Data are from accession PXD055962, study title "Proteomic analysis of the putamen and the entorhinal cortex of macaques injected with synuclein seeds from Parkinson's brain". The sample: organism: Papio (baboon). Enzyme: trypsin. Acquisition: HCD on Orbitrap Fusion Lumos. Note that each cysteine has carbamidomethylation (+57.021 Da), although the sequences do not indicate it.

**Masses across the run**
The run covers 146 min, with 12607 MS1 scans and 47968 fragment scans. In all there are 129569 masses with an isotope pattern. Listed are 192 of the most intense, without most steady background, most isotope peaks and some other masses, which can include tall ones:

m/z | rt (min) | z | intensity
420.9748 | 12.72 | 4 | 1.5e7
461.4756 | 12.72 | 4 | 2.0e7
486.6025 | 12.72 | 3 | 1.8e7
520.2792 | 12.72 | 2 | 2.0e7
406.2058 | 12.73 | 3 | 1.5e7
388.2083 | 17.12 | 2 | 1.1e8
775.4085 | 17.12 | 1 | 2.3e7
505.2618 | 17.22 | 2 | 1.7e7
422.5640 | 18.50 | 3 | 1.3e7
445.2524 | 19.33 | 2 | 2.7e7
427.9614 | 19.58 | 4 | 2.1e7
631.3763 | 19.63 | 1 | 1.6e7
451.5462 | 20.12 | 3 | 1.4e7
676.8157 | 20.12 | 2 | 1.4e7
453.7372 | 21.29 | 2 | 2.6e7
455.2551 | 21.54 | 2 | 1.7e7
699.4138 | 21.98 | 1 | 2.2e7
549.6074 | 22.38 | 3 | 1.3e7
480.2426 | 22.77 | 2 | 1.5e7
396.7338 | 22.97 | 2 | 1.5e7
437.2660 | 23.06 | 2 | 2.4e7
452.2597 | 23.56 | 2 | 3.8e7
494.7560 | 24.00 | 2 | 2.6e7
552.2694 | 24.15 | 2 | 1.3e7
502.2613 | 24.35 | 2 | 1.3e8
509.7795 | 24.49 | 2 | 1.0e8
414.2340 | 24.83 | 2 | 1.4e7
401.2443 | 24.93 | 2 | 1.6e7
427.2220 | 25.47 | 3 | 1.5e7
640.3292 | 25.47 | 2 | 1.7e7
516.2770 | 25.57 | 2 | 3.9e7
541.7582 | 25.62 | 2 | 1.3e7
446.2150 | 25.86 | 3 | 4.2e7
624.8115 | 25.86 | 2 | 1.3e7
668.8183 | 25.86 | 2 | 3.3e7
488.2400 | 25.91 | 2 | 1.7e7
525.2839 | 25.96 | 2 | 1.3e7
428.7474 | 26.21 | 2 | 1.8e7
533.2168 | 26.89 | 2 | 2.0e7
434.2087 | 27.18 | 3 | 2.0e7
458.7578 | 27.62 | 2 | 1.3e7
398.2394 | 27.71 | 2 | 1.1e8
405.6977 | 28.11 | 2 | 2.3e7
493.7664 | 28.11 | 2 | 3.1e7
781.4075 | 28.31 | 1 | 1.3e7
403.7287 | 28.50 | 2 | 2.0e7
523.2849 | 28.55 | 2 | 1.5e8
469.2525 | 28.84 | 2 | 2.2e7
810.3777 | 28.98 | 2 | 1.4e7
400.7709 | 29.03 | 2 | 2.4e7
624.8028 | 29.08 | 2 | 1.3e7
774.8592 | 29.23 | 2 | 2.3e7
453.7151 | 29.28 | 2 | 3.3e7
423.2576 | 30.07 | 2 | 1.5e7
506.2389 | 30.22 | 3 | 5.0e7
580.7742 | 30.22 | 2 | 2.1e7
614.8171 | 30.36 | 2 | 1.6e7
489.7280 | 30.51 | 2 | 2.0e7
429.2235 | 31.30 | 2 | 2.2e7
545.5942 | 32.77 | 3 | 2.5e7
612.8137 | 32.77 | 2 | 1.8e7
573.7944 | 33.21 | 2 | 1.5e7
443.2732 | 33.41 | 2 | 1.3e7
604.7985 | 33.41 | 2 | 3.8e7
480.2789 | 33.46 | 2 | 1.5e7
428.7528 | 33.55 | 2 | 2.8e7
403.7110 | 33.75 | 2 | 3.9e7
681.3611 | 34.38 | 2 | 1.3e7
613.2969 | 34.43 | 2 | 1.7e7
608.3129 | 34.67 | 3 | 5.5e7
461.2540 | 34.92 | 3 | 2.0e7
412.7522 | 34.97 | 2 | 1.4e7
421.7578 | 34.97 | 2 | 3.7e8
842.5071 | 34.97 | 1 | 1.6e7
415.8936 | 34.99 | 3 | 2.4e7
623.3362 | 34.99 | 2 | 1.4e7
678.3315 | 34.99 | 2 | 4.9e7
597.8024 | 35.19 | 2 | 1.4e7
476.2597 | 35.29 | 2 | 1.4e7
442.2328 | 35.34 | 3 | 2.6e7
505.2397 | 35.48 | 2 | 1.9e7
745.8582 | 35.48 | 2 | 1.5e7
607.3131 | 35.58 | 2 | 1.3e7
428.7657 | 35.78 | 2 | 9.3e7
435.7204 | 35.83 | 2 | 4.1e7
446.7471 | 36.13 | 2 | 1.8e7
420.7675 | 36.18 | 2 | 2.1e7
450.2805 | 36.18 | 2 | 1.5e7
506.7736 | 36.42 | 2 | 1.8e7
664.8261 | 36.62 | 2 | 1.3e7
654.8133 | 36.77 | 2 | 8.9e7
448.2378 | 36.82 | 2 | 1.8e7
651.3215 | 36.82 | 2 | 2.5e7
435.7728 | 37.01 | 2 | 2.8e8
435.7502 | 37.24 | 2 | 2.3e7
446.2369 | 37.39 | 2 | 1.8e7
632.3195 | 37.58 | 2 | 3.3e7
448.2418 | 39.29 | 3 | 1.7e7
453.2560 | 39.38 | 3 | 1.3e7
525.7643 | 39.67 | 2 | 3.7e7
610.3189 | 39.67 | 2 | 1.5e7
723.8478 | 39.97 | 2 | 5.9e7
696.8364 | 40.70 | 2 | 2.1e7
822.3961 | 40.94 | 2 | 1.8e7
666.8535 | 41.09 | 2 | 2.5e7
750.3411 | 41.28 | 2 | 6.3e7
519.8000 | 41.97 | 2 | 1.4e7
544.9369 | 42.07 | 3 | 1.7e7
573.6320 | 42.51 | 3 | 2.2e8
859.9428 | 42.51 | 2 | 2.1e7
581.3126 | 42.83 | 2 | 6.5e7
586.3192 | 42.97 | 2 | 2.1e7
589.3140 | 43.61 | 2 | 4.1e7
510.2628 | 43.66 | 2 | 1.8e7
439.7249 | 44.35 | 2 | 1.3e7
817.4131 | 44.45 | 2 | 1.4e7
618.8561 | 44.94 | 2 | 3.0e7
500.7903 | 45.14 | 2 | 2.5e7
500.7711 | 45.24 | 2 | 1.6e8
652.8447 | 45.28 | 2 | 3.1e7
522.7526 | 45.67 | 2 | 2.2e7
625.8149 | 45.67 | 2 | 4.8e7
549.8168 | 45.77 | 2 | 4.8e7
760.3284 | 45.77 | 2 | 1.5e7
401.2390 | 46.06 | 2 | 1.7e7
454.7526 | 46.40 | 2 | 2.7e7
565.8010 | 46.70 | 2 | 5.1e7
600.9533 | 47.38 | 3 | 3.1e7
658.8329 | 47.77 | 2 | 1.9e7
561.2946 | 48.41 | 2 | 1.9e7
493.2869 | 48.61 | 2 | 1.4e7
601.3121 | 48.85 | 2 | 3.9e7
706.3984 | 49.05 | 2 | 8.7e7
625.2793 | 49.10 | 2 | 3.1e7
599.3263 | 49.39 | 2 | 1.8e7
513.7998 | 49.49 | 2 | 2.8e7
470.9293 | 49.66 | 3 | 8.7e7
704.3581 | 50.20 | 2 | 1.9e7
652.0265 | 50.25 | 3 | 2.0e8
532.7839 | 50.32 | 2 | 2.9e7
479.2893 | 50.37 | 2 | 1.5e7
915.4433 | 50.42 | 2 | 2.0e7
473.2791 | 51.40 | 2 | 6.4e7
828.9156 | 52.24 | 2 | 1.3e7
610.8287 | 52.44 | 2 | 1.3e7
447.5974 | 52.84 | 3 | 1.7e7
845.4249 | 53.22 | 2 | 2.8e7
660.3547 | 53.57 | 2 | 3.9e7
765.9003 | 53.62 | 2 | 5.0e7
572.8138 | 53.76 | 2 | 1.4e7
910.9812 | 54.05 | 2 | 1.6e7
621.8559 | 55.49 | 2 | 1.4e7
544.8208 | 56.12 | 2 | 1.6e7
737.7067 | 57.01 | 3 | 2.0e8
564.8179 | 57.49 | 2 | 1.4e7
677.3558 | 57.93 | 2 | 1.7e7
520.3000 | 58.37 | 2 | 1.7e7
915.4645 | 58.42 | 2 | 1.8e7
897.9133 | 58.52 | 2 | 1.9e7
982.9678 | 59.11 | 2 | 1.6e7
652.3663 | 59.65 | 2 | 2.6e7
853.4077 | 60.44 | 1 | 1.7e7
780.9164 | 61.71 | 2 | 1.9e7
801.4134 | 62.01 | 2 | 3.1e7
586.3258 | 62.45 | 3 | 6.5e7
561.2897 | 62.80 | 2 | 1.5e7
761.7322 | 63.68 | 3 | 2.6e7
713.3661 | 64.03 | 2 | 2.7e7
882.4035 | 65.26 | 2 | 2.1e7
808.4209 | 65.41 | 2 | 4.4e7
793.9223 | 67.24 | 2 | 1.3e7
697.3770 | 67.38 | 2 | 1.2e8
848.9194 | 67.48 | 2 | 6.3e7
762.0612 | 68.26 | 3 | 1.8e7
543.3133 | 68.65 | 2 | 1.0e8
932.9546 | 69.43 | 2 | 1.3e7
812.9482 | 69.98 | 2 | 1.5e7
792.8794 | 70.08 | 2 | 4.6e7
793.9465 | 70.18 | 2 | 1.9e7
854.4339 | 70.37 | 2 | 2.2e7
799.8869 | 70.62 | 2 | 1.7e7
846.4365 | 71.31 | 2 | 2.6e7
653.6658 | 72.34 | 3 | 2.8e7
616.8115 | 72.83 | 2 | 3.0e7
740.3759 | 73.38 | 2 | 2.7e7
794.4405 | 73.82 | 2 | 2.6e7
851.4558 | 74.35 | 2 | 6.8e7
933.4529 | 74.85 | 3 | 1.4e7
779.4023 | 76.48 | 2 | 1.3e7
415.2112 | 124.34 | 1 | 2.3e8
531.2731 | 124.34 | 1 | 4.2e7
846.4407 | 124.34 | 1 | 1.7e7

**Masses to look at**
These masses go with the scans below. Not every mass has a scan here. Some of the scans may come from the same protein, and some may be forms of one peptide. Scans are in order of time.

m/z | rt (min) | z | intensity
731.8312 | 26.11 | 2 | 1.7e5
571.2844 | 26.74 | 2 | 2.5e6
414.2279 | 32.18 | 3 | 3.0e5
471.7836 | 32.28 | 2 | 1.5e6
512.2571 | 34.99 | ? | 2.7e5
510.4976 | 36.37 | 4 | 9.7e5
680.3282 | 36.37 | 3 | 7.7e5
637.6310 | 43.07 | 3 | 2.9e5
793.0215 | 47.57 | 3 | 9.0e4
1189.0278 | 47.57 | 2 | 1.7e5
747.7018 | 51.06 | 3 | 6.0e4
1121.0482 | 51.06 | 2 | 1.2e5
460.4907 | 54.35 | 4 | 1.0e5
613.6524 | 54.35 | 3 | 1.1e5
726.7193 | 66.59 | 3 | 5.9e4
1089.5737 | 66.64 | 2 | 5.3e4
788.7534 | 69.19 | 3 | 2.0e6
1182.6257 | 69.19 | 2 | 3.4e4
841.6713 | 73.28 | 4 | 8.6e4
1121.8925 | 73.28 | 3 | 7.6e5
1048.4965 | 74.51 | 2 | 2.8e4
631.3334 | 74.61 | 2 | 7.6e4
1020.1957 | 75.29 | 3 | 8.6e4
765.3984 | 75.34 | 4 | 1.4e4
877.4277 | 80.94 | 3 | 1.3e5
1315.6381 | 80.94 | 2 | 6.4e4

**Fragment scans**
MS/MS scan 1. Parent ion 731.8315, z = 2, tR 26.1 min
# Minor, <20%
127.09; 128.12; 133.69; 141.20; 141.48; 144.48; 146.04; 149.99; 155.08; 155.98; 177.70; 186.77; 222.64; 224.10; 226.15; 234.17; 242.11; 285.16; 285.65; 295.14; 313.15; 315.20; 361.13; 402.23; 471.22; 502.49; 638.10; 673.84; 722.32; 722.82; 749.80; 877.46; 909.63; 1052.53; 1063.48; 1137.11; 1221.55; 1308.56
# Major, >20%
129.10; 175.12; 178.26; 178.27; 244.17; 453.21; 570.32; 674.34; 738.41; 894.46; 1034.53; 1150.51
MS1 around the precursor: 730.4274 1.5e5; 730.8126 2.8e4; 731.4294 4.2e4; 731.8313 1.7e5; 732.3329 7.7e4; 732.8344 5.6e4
What each peak is:
* 244.17 = y2+ +PK
* 315.20 = y3+ +A
* 402.23 = y4+ +S
* 570.32 = y6+ +PA
* 738.41 = y8+ +PA
* 1063.48 = y11+ +AS(+79.97)S
* 1150.51 = y12+ +S
* 1221.55 = y13+ +A
* 155.08 = b2+ +GP
* 242.11 = b3+ +S
* 313.15 = b4+ +A
* 471.22 = b6+ +SA
* 129.10 = y1-H2O+
* 226.15 = y2-H2O+
* 894.46 = y10-H3PO4+
* 1052.53 = y12-H3PO4+
* 224.10 = b3-H2O+
* 295.14 = b4-H2O+
* 453.21 = b6-H2O+
* 127.09 = a2+
* 285.16 = a4+
* 722.82 = prec-H2O++
Suggested sequence: GPSASAS(+79.97)SPAPASAPK
Reliability: possible
Competing matches: GPSASASS(+79.97)PAPASAPK - unlikely
Same sequence; the site is what is uncertain.
Protein: Neural cell adhesion molecule 1 (NCAM1, A0A2I3NI70, Papio anubis)

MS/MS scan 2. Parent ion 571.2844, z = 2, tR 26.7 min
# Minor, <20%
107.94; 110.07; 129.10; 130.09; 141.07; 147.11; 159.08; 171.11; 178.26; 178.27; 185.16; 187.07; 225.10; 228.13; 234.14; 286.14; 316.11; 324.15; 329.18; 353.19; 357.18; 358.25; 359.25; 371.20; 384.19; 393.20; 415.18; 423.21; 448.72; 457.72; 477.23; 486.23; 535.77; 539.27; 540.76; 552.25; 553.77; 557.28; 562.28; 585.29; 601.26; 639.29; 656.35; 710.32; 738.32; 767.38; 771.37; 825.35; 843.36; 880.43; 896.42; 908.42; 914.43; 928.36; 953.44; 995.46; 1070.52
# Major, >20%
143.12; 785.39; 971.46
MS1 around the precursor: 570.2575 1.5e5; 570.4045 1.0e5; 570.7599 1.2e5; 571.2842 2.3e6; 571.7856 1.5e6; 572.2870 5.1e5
What each peak is:
* 147.11 = y1+ +K
* 234.14 = y2+ +S
* 371.20 = y3+ +H
* 557.28 = y4+ +W
* 656.35 = y5+ +V
* 785.39 = y6+ +E
* 393.20 = y6++
* 914.43 = y7+ +E
* 457.72 = y7++
* 971.46 = y8+ +G
* 486.23 = y8++
* 1070.52 = y9+ +V
* 535.77 = y9++
* 171.11 = b2+ +AV
* 228.13 = b3+ +G
* 357.18 = b4+ +E
* 585.29 = b6+ +EV
* 771.37 = b7+ +W
* 908.42 = b8+ +H
* 995.46 = b9+ +S
* 129.10 = y1-H2O+
* 130.09 = y1-NH3+
* 353.19 = y3-H2O+
* 539.27 = y4-H2O+
* 767.38 = y6-H2O+
* 384.19 = y6-H2O++
* 896.42 = y7-H2O+
* 448.72 = y7-H2O++
* 953.44 = y8-H2O+
* 477.23 = y8-H2O++
* 143.12 = a2+
* 329.18 = a4+
* 880.43 = a8+
* 562.28 = prec-H2O++
* 159.08 = int. GE-CO
* 187.07 = int. GE
* 225.10 = int. HS
* 286.14 = int. VGE
* 316.11 = int. GEE
* 324.15 = int. WH
* 415.18 = int. VGEE
* 423.21 = int. VWH
* 552.25 = int. EVWH
* 110.07 = Imm-H
Suggested sequence: AVGEEVWHSK
Reliability: confident
Competing matches: none
Protein: Neural cell adhesion molecule 1 (NCAM1, A0A2I3NI70, Papio anubis)

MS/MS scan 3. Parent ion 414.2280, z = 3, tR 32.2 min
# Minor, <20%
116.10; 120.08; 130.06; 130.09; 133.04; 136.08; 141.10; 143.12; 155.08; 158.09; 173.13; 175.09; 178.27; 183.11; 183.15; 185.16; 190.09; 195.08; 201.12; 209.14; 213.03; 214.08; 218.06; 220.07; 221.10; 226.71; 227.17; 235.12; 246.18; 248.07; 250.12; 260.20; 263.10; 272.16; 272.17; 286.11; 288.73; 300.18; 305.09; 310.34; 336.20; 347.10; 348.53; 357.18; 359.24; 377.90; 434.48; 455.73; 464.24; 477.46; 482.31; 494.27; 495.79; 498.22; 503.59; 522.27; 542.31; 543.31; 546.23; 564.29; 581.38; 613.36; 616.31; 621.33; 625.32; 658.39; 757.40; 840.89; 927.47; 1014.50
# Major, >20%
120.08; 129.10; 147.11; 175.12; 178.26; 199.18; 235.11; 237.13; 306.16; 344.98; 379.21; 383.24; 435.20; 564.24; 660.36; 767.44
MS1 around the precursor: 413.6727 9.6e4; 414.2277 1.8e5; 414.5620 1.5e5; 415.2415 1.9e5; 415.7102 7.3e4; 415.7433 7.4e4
What each peak is:
* 147.11 = y1+ +K
* 246.18 = y2+ +V
* 383.24 = y3+ +H
* 482.31 = y4+ +V
* 581.38 = y5+ +V
* 767.44 = y7+ +GE
* 927.47 = y8+ +C
* 464.24 = y8++
* 1014.50 = y9+ +S
* 564.29 = y10++ +L
* 227.17 = b2+ +IL
* 129.10 = y1-H2O+
* 130.09 = y1-NH3+
* 455.73 = y8-NH3++
* 199.18 = a2+
* 305.09 = int. SCG
* 336.20 = int. VVH
* 347.10 = int. CGE
* 133.04 = Imm-C(cam)
Suggested sequence: ILSCGEVVHVK
Reliability: confident
Competing matches: none
Protein: inorganic diphosphatase (PPA2, A0A096MN84, Papio anubis)

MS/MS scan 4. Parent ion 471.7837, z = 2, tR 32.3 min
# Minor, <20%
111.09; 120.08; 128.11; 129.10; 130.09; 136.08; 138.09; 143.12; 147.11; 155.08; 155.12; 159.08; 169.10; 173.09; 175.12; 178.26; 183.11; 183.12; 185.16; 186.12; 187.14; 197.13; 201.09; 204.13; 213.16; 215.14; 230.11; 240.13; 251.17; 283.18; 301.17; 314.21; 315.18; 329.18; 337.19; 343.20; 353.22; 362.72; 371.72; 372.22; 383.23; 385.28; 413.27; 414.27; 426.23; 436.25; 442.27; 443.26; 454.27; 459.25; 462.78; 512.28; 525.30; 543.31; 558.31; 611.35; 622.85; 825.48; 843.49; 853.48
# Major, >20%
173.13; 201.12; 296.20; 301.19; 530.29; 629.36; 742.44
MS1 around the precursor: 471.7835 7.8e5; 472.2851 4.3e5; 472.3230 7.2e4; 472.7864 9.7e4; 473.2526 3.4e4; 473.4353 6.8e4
What each peak is:
* 147.11 = y1+ +K
* 204.13 = y2+ +G
* 301.19 = y3+ +P
* 372.22 = y4+ +A
* 443.26 = y5+ +A
* 530.29 = y6+ +S
* 629.36 = y7+ +V
* 315.18 = y7++
* 742.44 = y8+ +L
* 371.72 = y8++
* 843.49 = y9+ +T
* 201.12 = b2+ +VT
* 314.21 = b3+ +L
* 413.27 = b4+ +V
* 129.10 = y1-H2O+
* 130.09 = y1-NH3+
* 186.12 = y2-H2O+
* 283.18 = y3-H2O+
* 426.23 = y5-NH3+
* 512.28 = y6-H2O+
* 611.35 = y7-H2O+
* 362.72 = y8-H2O++
* 825.48 = y9-H2O+
* 183.11 = b2-H2O+
* 296.20 = b3-H2O+
* 173.13 = a2+
* 385.28 = a4+
* 462.78 = prec-H2O++
* 155.08 = int. PG
* 159.08 = int. SA
* 169.10 = int. AP
* 185.16 = int. LV-CO
* 187.14 = int. TL-CO
* 197.13 = int. TL-H2O
* 213.16 = int. LV
* 215.14 = int. TL
* 230.11 = int. SAA
* 240.13 = int. AAP
* 329.18 = int. VSAA
Suggested sequence: VTLVSAAPGK
Reliability: confident
Competing matches: none
Protein: Acyl-coenzyme A thioesterase 13 (A0A096N647, Papio anubis)

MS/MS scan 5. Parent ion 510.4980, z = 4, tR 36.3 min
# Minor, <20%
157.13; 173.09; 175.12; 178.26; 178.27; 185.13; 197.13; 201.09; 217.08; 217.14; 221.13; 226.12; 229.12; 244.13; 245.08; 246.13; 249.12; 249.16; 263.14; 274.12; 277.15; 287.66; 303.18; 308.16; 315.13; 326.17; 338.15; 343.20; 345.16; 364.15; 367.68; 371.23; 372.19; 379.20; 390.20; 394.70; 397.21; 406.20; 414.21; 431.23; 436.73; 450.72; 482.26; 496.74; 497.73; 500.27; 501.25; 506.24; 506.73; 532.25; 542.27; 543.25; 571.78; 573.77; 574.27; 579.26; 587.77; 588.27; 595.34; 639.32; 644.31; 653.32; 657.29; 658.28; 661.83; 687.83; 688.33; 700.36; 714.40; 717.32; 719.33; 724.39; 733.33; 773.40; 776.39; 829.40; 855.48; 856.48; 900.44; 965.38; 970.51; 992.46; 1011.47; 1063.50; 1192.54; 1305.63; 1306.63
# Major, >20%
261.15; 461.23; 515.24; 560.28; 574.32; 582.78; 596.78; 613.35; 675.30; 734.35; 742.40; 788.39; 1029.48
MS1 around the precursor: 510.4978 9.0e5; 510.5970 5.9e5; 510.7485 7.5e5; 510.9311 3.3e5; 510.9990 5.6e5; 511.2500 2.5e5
What each peak is:
* 261.15 = y2+ +NK
* 390.20 = y3+ +E
* 461.23 = y4+ +A
* 574.32 = y5+ +I
* 287.66 = y5++
* 734.35 = y6+ +C
* 367.68 = y6++
* 343.20 = b3+ +KVD
* 700.36 = b6+ +KND
* 829.40 = b7+ +E
* 900.44 = b8+ +A
* 450.72 = b8++
* 1029.48 = b9+ +E
* 515.24 = b9++
* 1192.54 = b10+ +Y
* 596.78 = b10++
* 1305.63 = b11+ +I
* 653.32 = b11++
* 733.33 = b12++ +C
* 244.13 = y2-NH3+
* 372.19 = y3-H2O+
* 717.32 = y6-NH3+
* 326.17 = b3-NH3+
* 406.20 = b7-H2O++
* 1011.47 = b9-H2O+
* 506.73 = b9-NH3++
* 587.77 = b10-H2O++
* 588.27 = b10-NH3++
* 644.31 = b11-H2O++
* 506.24 = prec-NH3++++
* 157.13 = int. IA-CO
* 173.09 = int. EA-CO
* 185.13 = int. IA
* 201.09 = int. EA
* 217.08 = int. DE-CO
* 245.08 = int. DE
* 246.13 = int. IC-CO
* 249.16 = int. YI-CO
* 274.12 = int. IC
* 277.15 = int. YI
* 315.13 = int. AEN
* 345.16 = int. CIA
* 364.15 = int. AEY
* 1306.63 = b11+ isotope
Suggested sequence: KVDKNDEAEYICIAENK
Reliability: confident
Competing matches: none
Protein: Neural cell adhesion molecule 1 (NCAM1, A0A2I3NI70, Papio anubis)

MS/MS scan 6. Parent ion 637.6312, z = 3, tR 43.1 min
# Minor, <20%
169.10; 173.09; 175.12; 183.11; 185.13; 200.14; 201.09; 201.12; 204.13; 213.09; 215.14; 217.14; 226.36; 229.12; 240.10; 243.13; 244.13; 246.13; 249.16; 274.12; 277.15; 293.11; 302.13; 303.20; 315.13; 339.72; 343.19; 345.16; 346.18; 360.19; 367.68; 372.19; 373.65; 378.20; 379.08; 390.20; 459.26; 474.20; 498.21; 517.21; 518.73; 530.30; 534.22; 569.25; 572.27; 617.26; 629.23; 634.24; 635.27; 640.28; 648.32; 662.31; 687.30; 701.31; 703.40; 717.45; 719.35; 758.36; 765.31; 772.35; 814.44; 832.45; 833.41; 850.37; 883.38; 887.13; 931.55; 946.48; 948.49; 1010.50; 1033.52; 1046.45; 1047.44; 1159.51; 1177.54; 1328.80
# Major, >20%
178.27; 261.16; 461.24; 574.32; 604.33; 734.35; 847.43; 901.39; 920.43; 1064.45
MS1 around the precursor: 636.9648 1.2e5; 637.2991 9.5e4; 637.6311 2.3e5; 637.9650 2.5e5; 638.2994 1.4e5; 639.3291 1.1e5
Compared with scan 5, the neutral mass is about 128.09 Da lighter. Recurring here: that scan's y2+, y3+, y4+, y5+, y6+ and y6++. Shifted by that mass: that scan's b6+ to 572.27 (b5+ here), b7+ to 701.31 (b6+ here), b8+ to 772.35 (b7+ here), b9+ to 901.39 (b8+ here), b10+ to 1064.45 (b9+ here).
What each peak is:
* 261.16 = y2+ +NK
* 390.20 = y3+ +E
* 461.24 = y4+ +A
* 574.32 = y5+ +I
* 734.35 = y6+ +C
* 367.68 = y6++
* 847.43 = y7+ +I
* 1010.50 = y8+ +Y
* 343.19 = b3+ +VDK
* 572.27 = b5+ +ND
* 701.31 = b6+ +E
* 772.35 = b7+ +A
* 901.39 = b8+ +E
* 1064.45 = b9+ +Y
* 1177.54 = b10+ +I
* 244.13 = y2-NH3+
* 372.19 = y3-H2O+
* 883.38 = b8-H2O+
* 1159.51 = b10-H2O+
* 173.09 = int. EA-CO
* 185.13 = int. IA
* 201.09 = int. EA
* 246.13 = int. IC-CO
* 249.16 = int. YI-CO
* 274.12 = int. IC
* 277.15 = int. YI
* 293.11 = int. EY
* 315.13 = int. AEN
* 345.16 = int. CIA
* 474.20 = int. CIAE
Suggested sequence: VDKNDEAEYICIAENK
Reliability: confident
Competing matches: none
Protein: Neural cell adhesion molecule 1 (NCAM1, A0A2I3NI70, Papio anubis)

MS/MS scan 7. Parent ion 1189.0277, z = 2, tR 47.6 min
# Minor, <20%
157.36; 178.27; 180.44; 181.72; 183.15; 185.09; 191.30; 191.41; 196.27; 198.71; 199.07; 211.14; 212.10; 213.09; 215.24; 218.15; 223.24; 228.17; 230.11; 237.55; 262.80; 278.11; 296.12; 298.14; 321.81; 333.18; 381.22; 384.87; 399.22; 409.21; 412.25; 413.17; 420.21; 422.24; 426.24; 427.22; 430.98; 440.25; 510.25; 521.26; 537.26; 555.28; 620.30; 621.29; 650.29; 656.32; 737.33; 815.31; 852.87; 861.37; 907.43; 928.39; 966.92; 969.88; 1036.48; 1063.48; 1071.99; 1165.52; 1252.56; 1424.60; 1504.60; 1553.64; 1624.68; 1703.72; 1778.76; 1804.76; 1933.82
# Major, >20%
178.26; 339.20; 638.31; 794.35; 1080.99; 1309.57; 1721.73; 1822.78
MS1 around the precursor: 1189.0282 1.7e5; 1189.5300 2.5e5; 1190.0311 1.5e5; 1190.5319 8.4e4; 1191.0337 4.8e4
What each peak is:
* 218.15 = y2+ +AK
* 333.18 = y3+ +D
* 420.21 = y4+ +S
* 521.26 = y5+ +T
* 650.29 = y6+ +E
* 737.33 = y7+ +S
* 794.35 = y8+ +G
* 907.43 = y9+ +L
* 1036.48 = y10+ +E
* 1165.52 = y11+ +E
* 1252.56 = y12+ +S
* 1309.57 = y13+ +G
* 1424.60 = y14+ +D
* 1553.64 = y15+ +E
* 1624.68 = y16+ +A
* 1721.73 = y17+ +P
* 861.37 = y17++
* 1822.78 = y18+ +T
* 1080.99 = y21++ +PLQ
* 427.22 = b4+
* 555.28 = b5+ +Q
* 656.32 = b6+ +T
* 1703.72 = y17-H2O+
* 1804.76 = y18-H2O+
* 1933.82 = y19-NH3+
* 966.92 = y19-H2O++
* 1071.99 = y21-H2O++
* 199.07 = b2-H2O+
* 296.12 = b3-H2O+
* 409.21 = b4-H2O+
* 537.26 = b5-H2O+
* 638.31 = b6-H2O+
* 399.22 = a4+
* 183.15 = int. PL-CO
* 185.09 = int. SP
* 211.14 = int. PL
* 212.10 = int. QT-H2O
* 230.11 = int. QT
* 298.14 = int. PAE
* 339.20 = int. PLQ
* 413.17 = int. PAED
* 426.24 = int. SPLQ
* 440.25 = int. PLQT
Suggested sequence: ESPLQTPAEDGSEELGSETSDAK
Reliability: confident
Competing matches: none
Protein: Microtubule-associated protein (MAPT, A0A2I3LT85, Papio anubis)

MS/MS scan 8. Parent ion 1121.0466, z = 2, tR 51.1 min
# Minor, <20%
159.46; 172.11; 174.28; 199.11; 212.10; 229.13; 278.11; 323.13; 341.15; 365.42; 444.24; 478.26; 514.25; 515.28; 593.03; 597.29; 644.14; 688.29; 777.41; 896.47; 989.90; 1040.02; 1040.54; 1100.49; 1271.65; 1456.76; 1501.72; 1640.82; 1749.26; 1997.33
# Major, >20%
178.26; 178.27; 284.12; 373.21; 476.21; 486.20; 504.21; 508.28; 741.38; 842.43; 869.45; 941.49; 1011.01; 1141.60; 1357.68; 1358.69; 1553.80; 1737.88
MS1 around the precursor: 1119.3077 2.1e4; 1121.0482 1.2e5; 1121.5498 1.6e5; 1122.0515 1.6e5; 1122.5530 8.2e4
What each peak is:
* 373.21 = y3+ +PEK
* 444.24 = y4+ +A
* 515.28 = y5+ +A
* 741.38 = y7+ +PE
* 842.43 = y8+ +T
* 941.49 = y9+ +V
* 1141.60 = y11+ +TV
* 1357.68 = y13+ +SE
* 1456.76 = y14+ +V
* 1553.80 = y15+ +P
* 777.41 = y15++
* 1640.82 = y16+ +S
* 1737.88 = y17+ +P
* 869.45 = y17++
* 1011.01 = y20++ +PGE
* 504.21 = b5+
* 688.29 = b7+ +PS
* 1100.49 = b11+
* 486.20 = b5-H2O+
* 476.21 = a5+
* 199.11 = int. TP
* 212.10 = int. GPG
* 284.12 = int. PGE
* 341.15 = int. GPGE
* 514.25 = int. PVSET
* 597.29 = int. PSPVSE
* 1358.69 = y13+ isotope
Suggested sequence: YGPGEPSPVSETVVTPEAAPEK
Reliability: confident
Competing matches: none
Protein: Neural cell adhesion molecule L1 (L1CAM, A9CB47, Papio anubis)

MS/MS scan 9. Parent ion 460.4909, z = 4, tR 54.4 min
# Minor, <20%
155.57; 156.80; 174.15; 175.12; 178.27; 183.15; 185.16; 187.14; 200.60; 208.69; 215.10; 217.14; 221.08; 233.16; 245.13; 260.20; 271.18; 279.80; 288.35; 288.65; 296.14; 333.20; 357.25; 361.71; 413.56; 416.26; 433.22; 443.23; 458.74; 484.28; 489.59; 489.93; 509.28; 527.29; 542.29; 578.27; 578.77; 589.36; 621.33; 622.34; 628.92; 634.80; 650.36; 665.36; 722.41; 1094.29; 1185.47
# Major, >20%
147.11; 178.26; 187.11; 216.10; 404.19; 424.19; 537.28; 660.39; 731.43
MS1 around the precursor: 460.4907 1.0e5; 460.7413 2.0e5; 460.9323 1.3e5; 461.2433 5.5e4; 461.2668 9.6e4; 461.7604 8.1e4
What each peak is:
* 147.11 = y1+ +K
* 260.20 = y2+ +L
* 357.25 = y3+ +P
* 361.71 = y6++ +HDI
* 527.29 = y9++ +SPF
* 665.36 = y11++ +YI
* 489.59 = y12+++ +H
* 542.29 = y14+++ +TG
* 215.10 = b2+ +DV
* 187.11 = a2+
* 296.14 = int. TGH
* 489.93 = y12+++ isotope
Suggested sequence: DVTGHYISPFHDIPLK
Reliability: confident
Competing matches: none
Protein: inorganic diphosphatase (PPA2, A0A096MN84, Papio anubis)

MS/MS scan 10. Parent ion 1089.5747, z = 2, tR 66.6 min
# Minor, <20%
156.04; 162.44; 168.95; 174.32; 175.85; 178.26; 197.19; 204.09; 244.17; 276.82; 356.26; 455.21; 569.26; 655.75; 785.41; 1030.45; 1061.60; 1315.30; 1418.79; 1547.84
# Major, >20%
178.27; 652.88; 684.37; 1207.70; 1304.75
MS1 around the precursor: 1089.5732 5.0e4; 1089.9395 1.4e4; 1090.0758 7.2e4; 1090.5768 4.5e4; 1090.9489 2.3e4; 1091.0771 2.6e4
What each peak is:
* 244.17 = y2+ +PK
* 684.37 = y6+
* 785.41 = y7+ +T
* 1207.70 = y11+
* 1304.75 = y12+ +P
* 652.88 = y12++
* 1418.79 = y13+ +N
* 1547.84 = y14+ +E
* 455.21 = int. PDLE
* 569.26 = int. PDLEN
Suggested sequence: AAYPDLENPPLLVTPSQQPK
Reliability: probable
Competing matches: none
Protein: Arginine--tRNA ligase, cytoplasmic (RARS1, A0A096MLR0, Papio anubis)

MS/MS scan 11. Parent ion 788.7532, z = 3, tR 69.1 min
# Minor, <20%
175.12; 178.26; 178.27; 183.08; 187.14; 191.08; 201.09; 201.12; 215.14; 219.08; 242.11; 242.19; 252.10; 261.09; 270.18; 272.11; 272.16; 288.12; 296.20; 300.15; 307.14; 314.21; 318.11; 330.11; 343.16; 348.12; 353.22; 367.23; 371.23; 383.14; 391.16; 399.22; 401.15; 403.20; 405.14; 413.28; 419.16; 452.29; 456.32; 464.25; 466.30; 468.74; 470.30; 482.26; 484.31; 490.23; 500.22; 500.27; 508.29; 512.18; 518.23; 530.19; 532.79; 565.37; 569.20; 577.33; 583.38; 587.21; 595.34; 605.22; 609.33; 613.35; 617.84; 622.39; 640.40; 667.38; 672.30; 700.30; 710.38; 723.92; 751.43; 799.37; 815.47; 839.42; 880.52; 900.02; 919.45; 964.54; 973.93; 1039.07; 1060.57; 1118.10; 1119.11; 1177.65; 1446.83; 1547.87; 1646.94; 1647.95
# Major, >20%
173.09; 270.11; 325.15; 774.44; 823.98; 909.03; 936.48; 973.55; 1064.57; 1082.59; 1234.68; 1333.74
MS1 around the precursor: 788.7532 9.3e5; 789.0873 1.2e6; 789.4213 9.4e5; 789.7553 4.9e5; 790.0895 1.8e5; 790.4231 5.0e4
What each peak is:
* 175.12 = y1+ +R
* 508.29 = y4+ +YAV
* 609.33 = y5+ +T
* 710.38 = y6+ +T
* 839.42 = y7+ +E
* 936.48 = y8+ +P
* 468.74 = y8++
* 1064.57 = y9+ +K
* 532.79 = y9++
* 1177.65 = y10+ +L
* 1234.68 = y11+ +G
* 617.84 = y11++
* 1333.74 = y12+ +V
* 667.38 = y12++
* 1446.83 = y13+ +I
* 723.92 = y13++
* 1547.87 = y14+ +T
* 774.44 = y14++
* 1646.94 = y15+ +V
* 823.98 = y15++
* 880.52 = y16++ +I
* 909.03 = y17++ +G
* 973.55 = y18++ +E
* 1039.07 = y19++ +M
* 1082.59 = y20++ +S
* 1118.10 = y21++ +A
* 201.09 = b2+ +EA
* 288.12 = b3+ +S
* 419.16 = b4+ +M
* 605.22 = b6+ +EG
* 919.45 = y8-NH3+
* 900.02 = y17-H2O++
* 964.54 = y18-H2O++
* 183.08 = b2-H2O+
* 270.11 = b3-H2O+
* 401.15 = b4-H2O+
* 530.19 = b5-H2O+
* 587.21 = b6-H2O+
* 700.30 = b7-H2O+
* 799.37 = b8-H2O+
* 173.09 = a2+
* 391.16 = a4+
* 187.14 = int. TI-CO
* 191.08 = int. SM-CO
* 201.12 = int. VT
* 215.14 = int. TI
* 219.08 = int. SM
* 242.19 = int. LK
* 261.09 = int. ME
* 270.18 = int. GIV
* 296.20 = int. IVT-H2O
* 300.15 = int. EGI
* 314.21 = int. IVT
* 318.11 = int. MEG
* 330.11 = int. SME-H2O
* 348.12 = int. SME
* 371.23 = int. GIVT
* 399.22 = int. EGIV
* 405.14 = int. SMEG
* 413.28 = int. VTIV
* 1647.95 = y15+ isotope
Suggested sequence: EASMEGIVTIVGLKPETTYAVR
Reliability: confident
Competing matches: none
Protein: Neural cell adhesion molecule 1 (NCAM1, A0A2I3NI70, Papio anubis)

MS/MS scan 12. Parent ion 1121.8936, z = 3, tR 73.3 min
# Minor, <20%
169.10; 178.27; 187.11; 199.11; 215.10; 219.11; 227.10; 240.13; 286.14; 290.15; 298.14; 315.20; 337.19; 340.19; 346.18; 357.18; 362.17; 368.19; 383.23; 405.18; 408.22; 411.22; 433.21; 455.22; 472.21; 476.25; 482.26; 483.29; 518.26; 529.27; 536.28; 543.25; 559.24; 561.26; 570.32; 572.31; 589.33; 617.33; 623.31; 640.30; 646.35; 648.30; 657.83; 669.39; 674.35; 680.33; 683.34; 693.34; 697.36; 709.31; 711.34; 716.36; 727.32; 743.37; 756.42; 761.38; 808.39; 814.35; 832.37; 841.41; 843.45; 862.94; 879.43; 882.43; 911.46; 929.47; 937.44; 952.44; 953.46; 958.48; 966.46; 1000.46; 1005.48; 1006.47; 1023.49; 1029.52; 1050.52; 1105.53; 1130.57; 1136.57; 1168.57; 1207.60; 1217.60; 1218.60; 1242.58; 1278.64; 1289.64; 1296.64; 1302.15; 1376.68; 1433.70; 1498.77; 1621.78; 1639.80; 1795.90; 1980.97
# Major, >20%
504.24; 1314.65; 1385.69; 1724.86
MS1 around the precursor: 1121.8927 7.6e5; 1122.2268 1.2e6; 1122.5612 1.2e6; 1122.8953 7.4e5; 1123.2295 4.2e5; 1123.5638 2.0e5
What each peak is:
* 315.20 = y3+ +PAK
* 483.29 = y5+ +PA
* 570.32 = y6+ +S
* 669.39 = y7+ +V
* 756.42 = y8+ +S
* 843.45 = y9+ +S
* 958.48 = y10+ +D
* 1029.52 = y11+ +A
* 1130.57 = y12+ +T
* 1217.60 = y13+ +S
* 1314.65 = y14+ +P
* 657.83 = y14++
* 1385.69 = y15+ +A
* 1498.77 = y16+ +L
* 1724.86 = y18+ +PE
* 862.94 = y18++
* 1795.90 = y19+ +A
* 1980.97 = y21+ +GQ
* 1302.15 = y29++
* 215.10 = b2+ +DV
* 362.17 = b3+ +F
* 433.21 = b4+ +A
* 504.24 = b5+ +A
* 617.33 = b6+ +L
* 674.35 = b7+ +G
* 761.38 = b8+ +S
* 929.47 = b10+ +PA
* 1296.64 = b15+
* 1639.80 = b19+
* 743.37 = b8-H2O+
* 911.46 = b10-H2O+
* 1207.60 = b14-H2O+
* 1278.64 = b15-H2O+
* 1621.78 = b19-H2O+
* 187.11 = a2+
* 476.25 = a5+
* 589.33 = a6+
* 646.35 = a7+
* 169.10 = int. PA
* 199.11 = int. PE-CO
* 219.11 = int. FA
* 227.10 = int. PE
* 240.13 = int. APA
* 286.14 = int. PST
* 290.15 = int. FAA
* 298.14 = int. APE
* 337.19 = int. PAPA
* 340.19 = int. PEL
* 357.18 = int. APST
* 368.19 = int. PAAGA
* 408.22 = int. PAPAA
* 411.22 = int. APEL
* 455.22 = int. PAAGAS
* 559.24 = int. PSTADS
Suggested sequence: DVFAALGSPAPAAGASGQAPELAPSTADSSVSPAPAK
Reliability: confident
Competing matches: none
Protein: Neural cell adhesion molecule 1 (NCAM1, A0A2I3NI70, Papio anubis)

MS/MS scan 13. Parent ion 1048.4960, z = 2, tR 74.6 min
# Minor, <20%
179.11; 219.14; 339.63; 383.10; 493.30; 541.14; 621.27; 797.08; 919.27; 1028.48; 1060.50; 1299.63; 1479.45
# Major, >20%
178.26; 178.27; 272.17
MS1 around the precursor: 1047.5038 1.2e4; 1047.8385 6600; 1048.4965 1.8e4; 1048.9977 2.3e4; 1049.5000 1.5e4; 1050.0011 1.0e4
What each peak is:
* 272.17 = y2+ +PR
* 1028.48 = y8+
* 1299.63 = y11+ +GTL
Suggested sequence: GYIWNYGTLPQTWEDPR
Reliability: possible
Competing matches: none
Protein: inorganic diphosphatase (PPA2, A0A096MN84, Papio anubis), if the peptide is right

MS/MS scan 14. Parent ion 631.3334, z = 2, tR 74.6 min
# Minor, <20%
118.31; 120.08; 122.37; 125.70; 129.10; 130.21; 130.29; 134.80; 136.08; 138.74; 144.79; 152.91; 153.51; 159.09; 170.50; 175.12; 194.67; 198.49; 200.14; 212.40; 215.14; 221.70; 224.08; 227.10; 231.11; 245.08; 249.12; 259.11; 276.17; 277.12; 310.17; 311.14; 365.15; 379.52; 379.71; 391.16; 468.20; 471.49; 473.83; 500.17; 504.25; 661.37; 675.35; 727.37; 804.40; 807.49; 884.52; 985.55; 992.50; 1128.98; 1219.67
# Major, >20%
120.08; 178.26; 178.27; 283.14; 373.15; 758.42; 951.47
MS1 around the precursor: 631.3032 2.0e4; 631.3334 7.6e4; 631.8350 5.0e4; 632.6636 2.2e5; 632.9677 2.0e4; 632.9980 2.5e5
What each peak is:
* 175.12 = y1+ +R
* 661.37 = y5+
* 758.42 = y6+ +P
* 379.71 = y6++
* 985.55 = y8+ +NI
* 277.12 = b2+ +EF
* 391.16 = b3+ +N
* 504.25 = b4+ +I
* 259.11 = b2-H2O+
* 373.15 = b3-H2O+
* 249.12 = a2+
* 120.08 = Imm-F
Suggested sequence: EFNIPLEMLR
Reliability: confident
Competing matches: none
Protein: Phosphatidylinositol 4-kinase alpha (PI4KA, A0A096NS81, Papio anubis)

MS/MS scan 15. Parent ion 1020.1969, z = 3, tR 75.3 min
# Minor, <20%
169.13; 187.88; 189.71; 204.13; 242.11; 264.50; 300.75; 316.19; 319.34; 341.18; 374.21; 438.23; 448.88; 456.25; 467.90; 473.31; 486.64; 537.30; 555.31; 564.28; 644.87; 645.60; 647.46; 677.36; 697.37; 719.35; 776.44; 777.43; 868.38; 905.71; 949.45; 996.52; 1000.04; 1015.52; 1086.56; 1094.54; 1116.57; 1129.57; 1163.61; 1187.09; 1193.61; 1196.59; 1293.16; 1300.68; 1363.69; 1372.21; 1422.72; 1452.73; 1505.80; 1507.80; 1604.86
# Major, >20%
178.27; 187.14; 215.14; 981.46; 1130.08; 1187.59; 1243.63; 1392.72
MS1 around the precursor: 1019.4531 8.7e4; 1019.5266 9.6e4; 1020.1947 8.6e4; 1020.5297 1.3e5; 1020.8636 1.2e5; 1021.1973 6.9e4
What each peak is:
* 564.28 = y5+
* 677.36 = y6+ +I
* 776.44 = y7+ +V
* 996.52 = y9+ +GY
* 1196.59 = y11+ +AE
* 1392.72 = y13+ +PV
* 1505.80 = y14+ +I
* 1604.86 = y15+ +V
* 1000.04 = y19++
* 1129.57 = y22++ +SGD
* 1187.09 = y23++ +D
* 1243.63 = y24++ +I
* 1293.16 = y25++ +V
* 1372.21 = y27++ +GT
* 1422.72 = y28++ +T
* 215.14 = b2+ +TL
* 316.19 = b3+ +T
* 1363.69 = y27-NH3++
* 456.25 = b5-H2O+
* 555.31 = b6-H2O+
* 187.14 = a2+
* 1130.08 = y22++ isotope
* 1187.59 = y23++ isotope
Suggested sequence: TLTGTVIDSGDGVTHVIPVAEGYVIGSCIK
Reliability: confident
Competing matches: none
Protein: Actin related protein 3 (A0A096NFB8, Papio anubis)

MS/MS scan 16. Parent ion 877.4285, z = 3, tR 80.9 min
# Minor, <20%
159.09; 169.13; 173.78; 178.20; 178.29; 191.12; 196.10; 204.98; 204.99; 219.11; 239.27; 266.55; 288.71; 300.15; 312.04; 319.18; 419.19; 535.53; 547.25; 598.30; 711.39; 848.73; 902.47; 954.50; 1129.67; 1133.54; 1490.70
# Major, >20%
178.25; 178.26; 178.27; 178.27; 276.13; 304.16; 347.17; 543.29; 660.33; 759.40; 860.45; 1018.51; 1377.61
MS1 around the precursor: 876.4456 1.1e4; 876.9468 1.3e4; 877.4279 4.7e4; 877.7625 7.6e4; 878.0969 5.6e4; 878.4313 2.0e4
What each peak is:
* 304.16 = y2+ +ER
* 419.19 = y3+ +D
* 547.25 = y4+ +Q
* 660.33 = y5+ +L
* 759.40 = y6+ +V
* 860.45 = y7+ +T
* 1018.51 = y9+ +GT
* 1133.54 = y10+ +D
* 1377.61 = y12+ +DE
* 1490.70 = y13+ +L
* 219.11 = b2+ +AF
* 276.13 = b3+ +G
* 347.17 = b4+ +A
* 543.29 = b6+ +PV
* 954.50 = b10+
* 191.12 = a2+
* 319.18 = a4+
* 598.30 = int. PSVQW
* 159.09 = Imm-W
Suggested sequence: AFGAPVPSVQWLDEDGTTVLQDER
Reliability: confident
Competing matches: none
Protein: Neural cell adhesion molecule L1 (L1CAM, A9CB47, Papio anubis)

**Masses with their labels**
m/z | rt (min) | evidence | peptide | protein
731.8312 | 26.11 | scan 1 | GPSASAS(+79.97)SPAPASAPK (site uncertain) | NCAM1
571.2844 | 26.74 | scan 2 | AVGEEVWHSK | NCAM1
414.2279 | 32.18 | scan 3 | ILSCGEVVHVK | PPA2
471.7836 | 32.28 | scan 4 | VTLVSAAPGK | Acyl-coenzyme A thioesterase 13 (A0A096N647)
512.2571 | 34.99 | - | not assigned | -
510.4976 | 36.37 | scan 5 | KVDKNDEAEYICIAENK | NCAM1
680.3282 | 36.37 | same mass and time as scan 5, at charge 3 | KVDKNDEAEYICIAENK | NCAM1
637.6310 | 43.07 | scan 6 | VDKNDEAEYICIAENK | NCAM1
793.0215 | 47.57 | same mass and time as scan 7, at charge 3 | ESPLQTPAEDGSEELGSETSDAK | MAPT
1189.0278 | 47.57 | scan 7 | ESPLQTPAEDGSEELGSETSDAK | MAPT
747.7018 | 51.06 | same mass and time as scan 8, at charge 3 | YGPGEPSPVSETVVTPEAAPEK | L1CAM
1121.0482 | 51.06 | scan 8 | YGPGEPSPVSETVVTPEAAPEK | L1CAM
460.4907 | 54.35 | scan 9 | DVTGHYISPFHDIPLK | PPA2
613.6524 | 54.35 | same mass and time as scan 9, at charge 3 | DVTGHYISPFHDIPLK | PPA2
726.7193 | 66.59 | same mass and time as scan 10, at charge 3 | AAYPDLENPPLLVTPSQQPK | RARS1
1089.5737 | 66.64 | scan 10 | AAYPDLENPPLLVTPSQQPK | RARS1
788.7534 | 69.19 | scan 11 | EASMEGIVTIVGLKPETTYAVR | NCAM1
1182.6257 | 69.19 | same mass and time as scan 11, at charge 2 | EASMEGIVTIVGLKPETTYAVR | NCAM1
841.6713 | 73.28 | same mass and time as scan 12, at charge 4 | DVFAALGSPAPAAGASGQAPELAPSTADSSVSPAPAK | NCAM1
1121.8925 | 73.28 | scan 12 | DVFAALGSPAPAAGASGQAPELAPSTADSSVSPAPAK | NCAM1
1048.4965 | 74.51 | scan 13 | GYIWNYGTLPQTWEDPR (uncertain) | PPA2, if the peptide is right
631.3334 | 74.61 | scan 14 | EFNIPLEMLR | PI4KA
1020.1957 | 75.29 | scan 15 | TLTGTVIDSGDGVTHVIPVAEGYVIGSCIK | Actin related protein 3 (A0A096NFB8)
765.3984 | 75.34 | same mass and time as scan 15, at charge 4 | TLTGTVIDSGDGVTHVIPVAEGYVIGSCIK | Actin related protein 3 (A0A096NFB8)
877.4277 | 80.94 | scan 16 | AFGAPVPSVQWLDEDGTTVLQDER | L1CAM
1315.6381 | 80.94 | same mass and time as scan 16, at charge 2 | AFGAPVPSVQWLDEDGTTVLQDER | L1CAM

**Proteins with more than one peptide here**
- Scans 1, 2, 5, 6, 11 and 12: 6 peptides of Neural cell adhesion molecule 1 (NCAM1, A0A2I3NI70, Papio anubis). These scans cover residues 329-345, 602-611, 617-638, 947-962 and 1110-1146 of its 1187 residues.
- Scans 3 and 9: 2 peptides of inorganic diphosphatase (PPA2, A0A096MN84, Papio anubis). These scans cover residues 54-69 and 177-187 of its 334 residues. Scan 13 may belong here too.
- Scans 8 and 16: 2 peptides of Neural cell adhesion molecule L1 (L1CAM, A9CB47, Papio anubis). These scans cover residues 517-540 and 762-783 of its 1324 residues.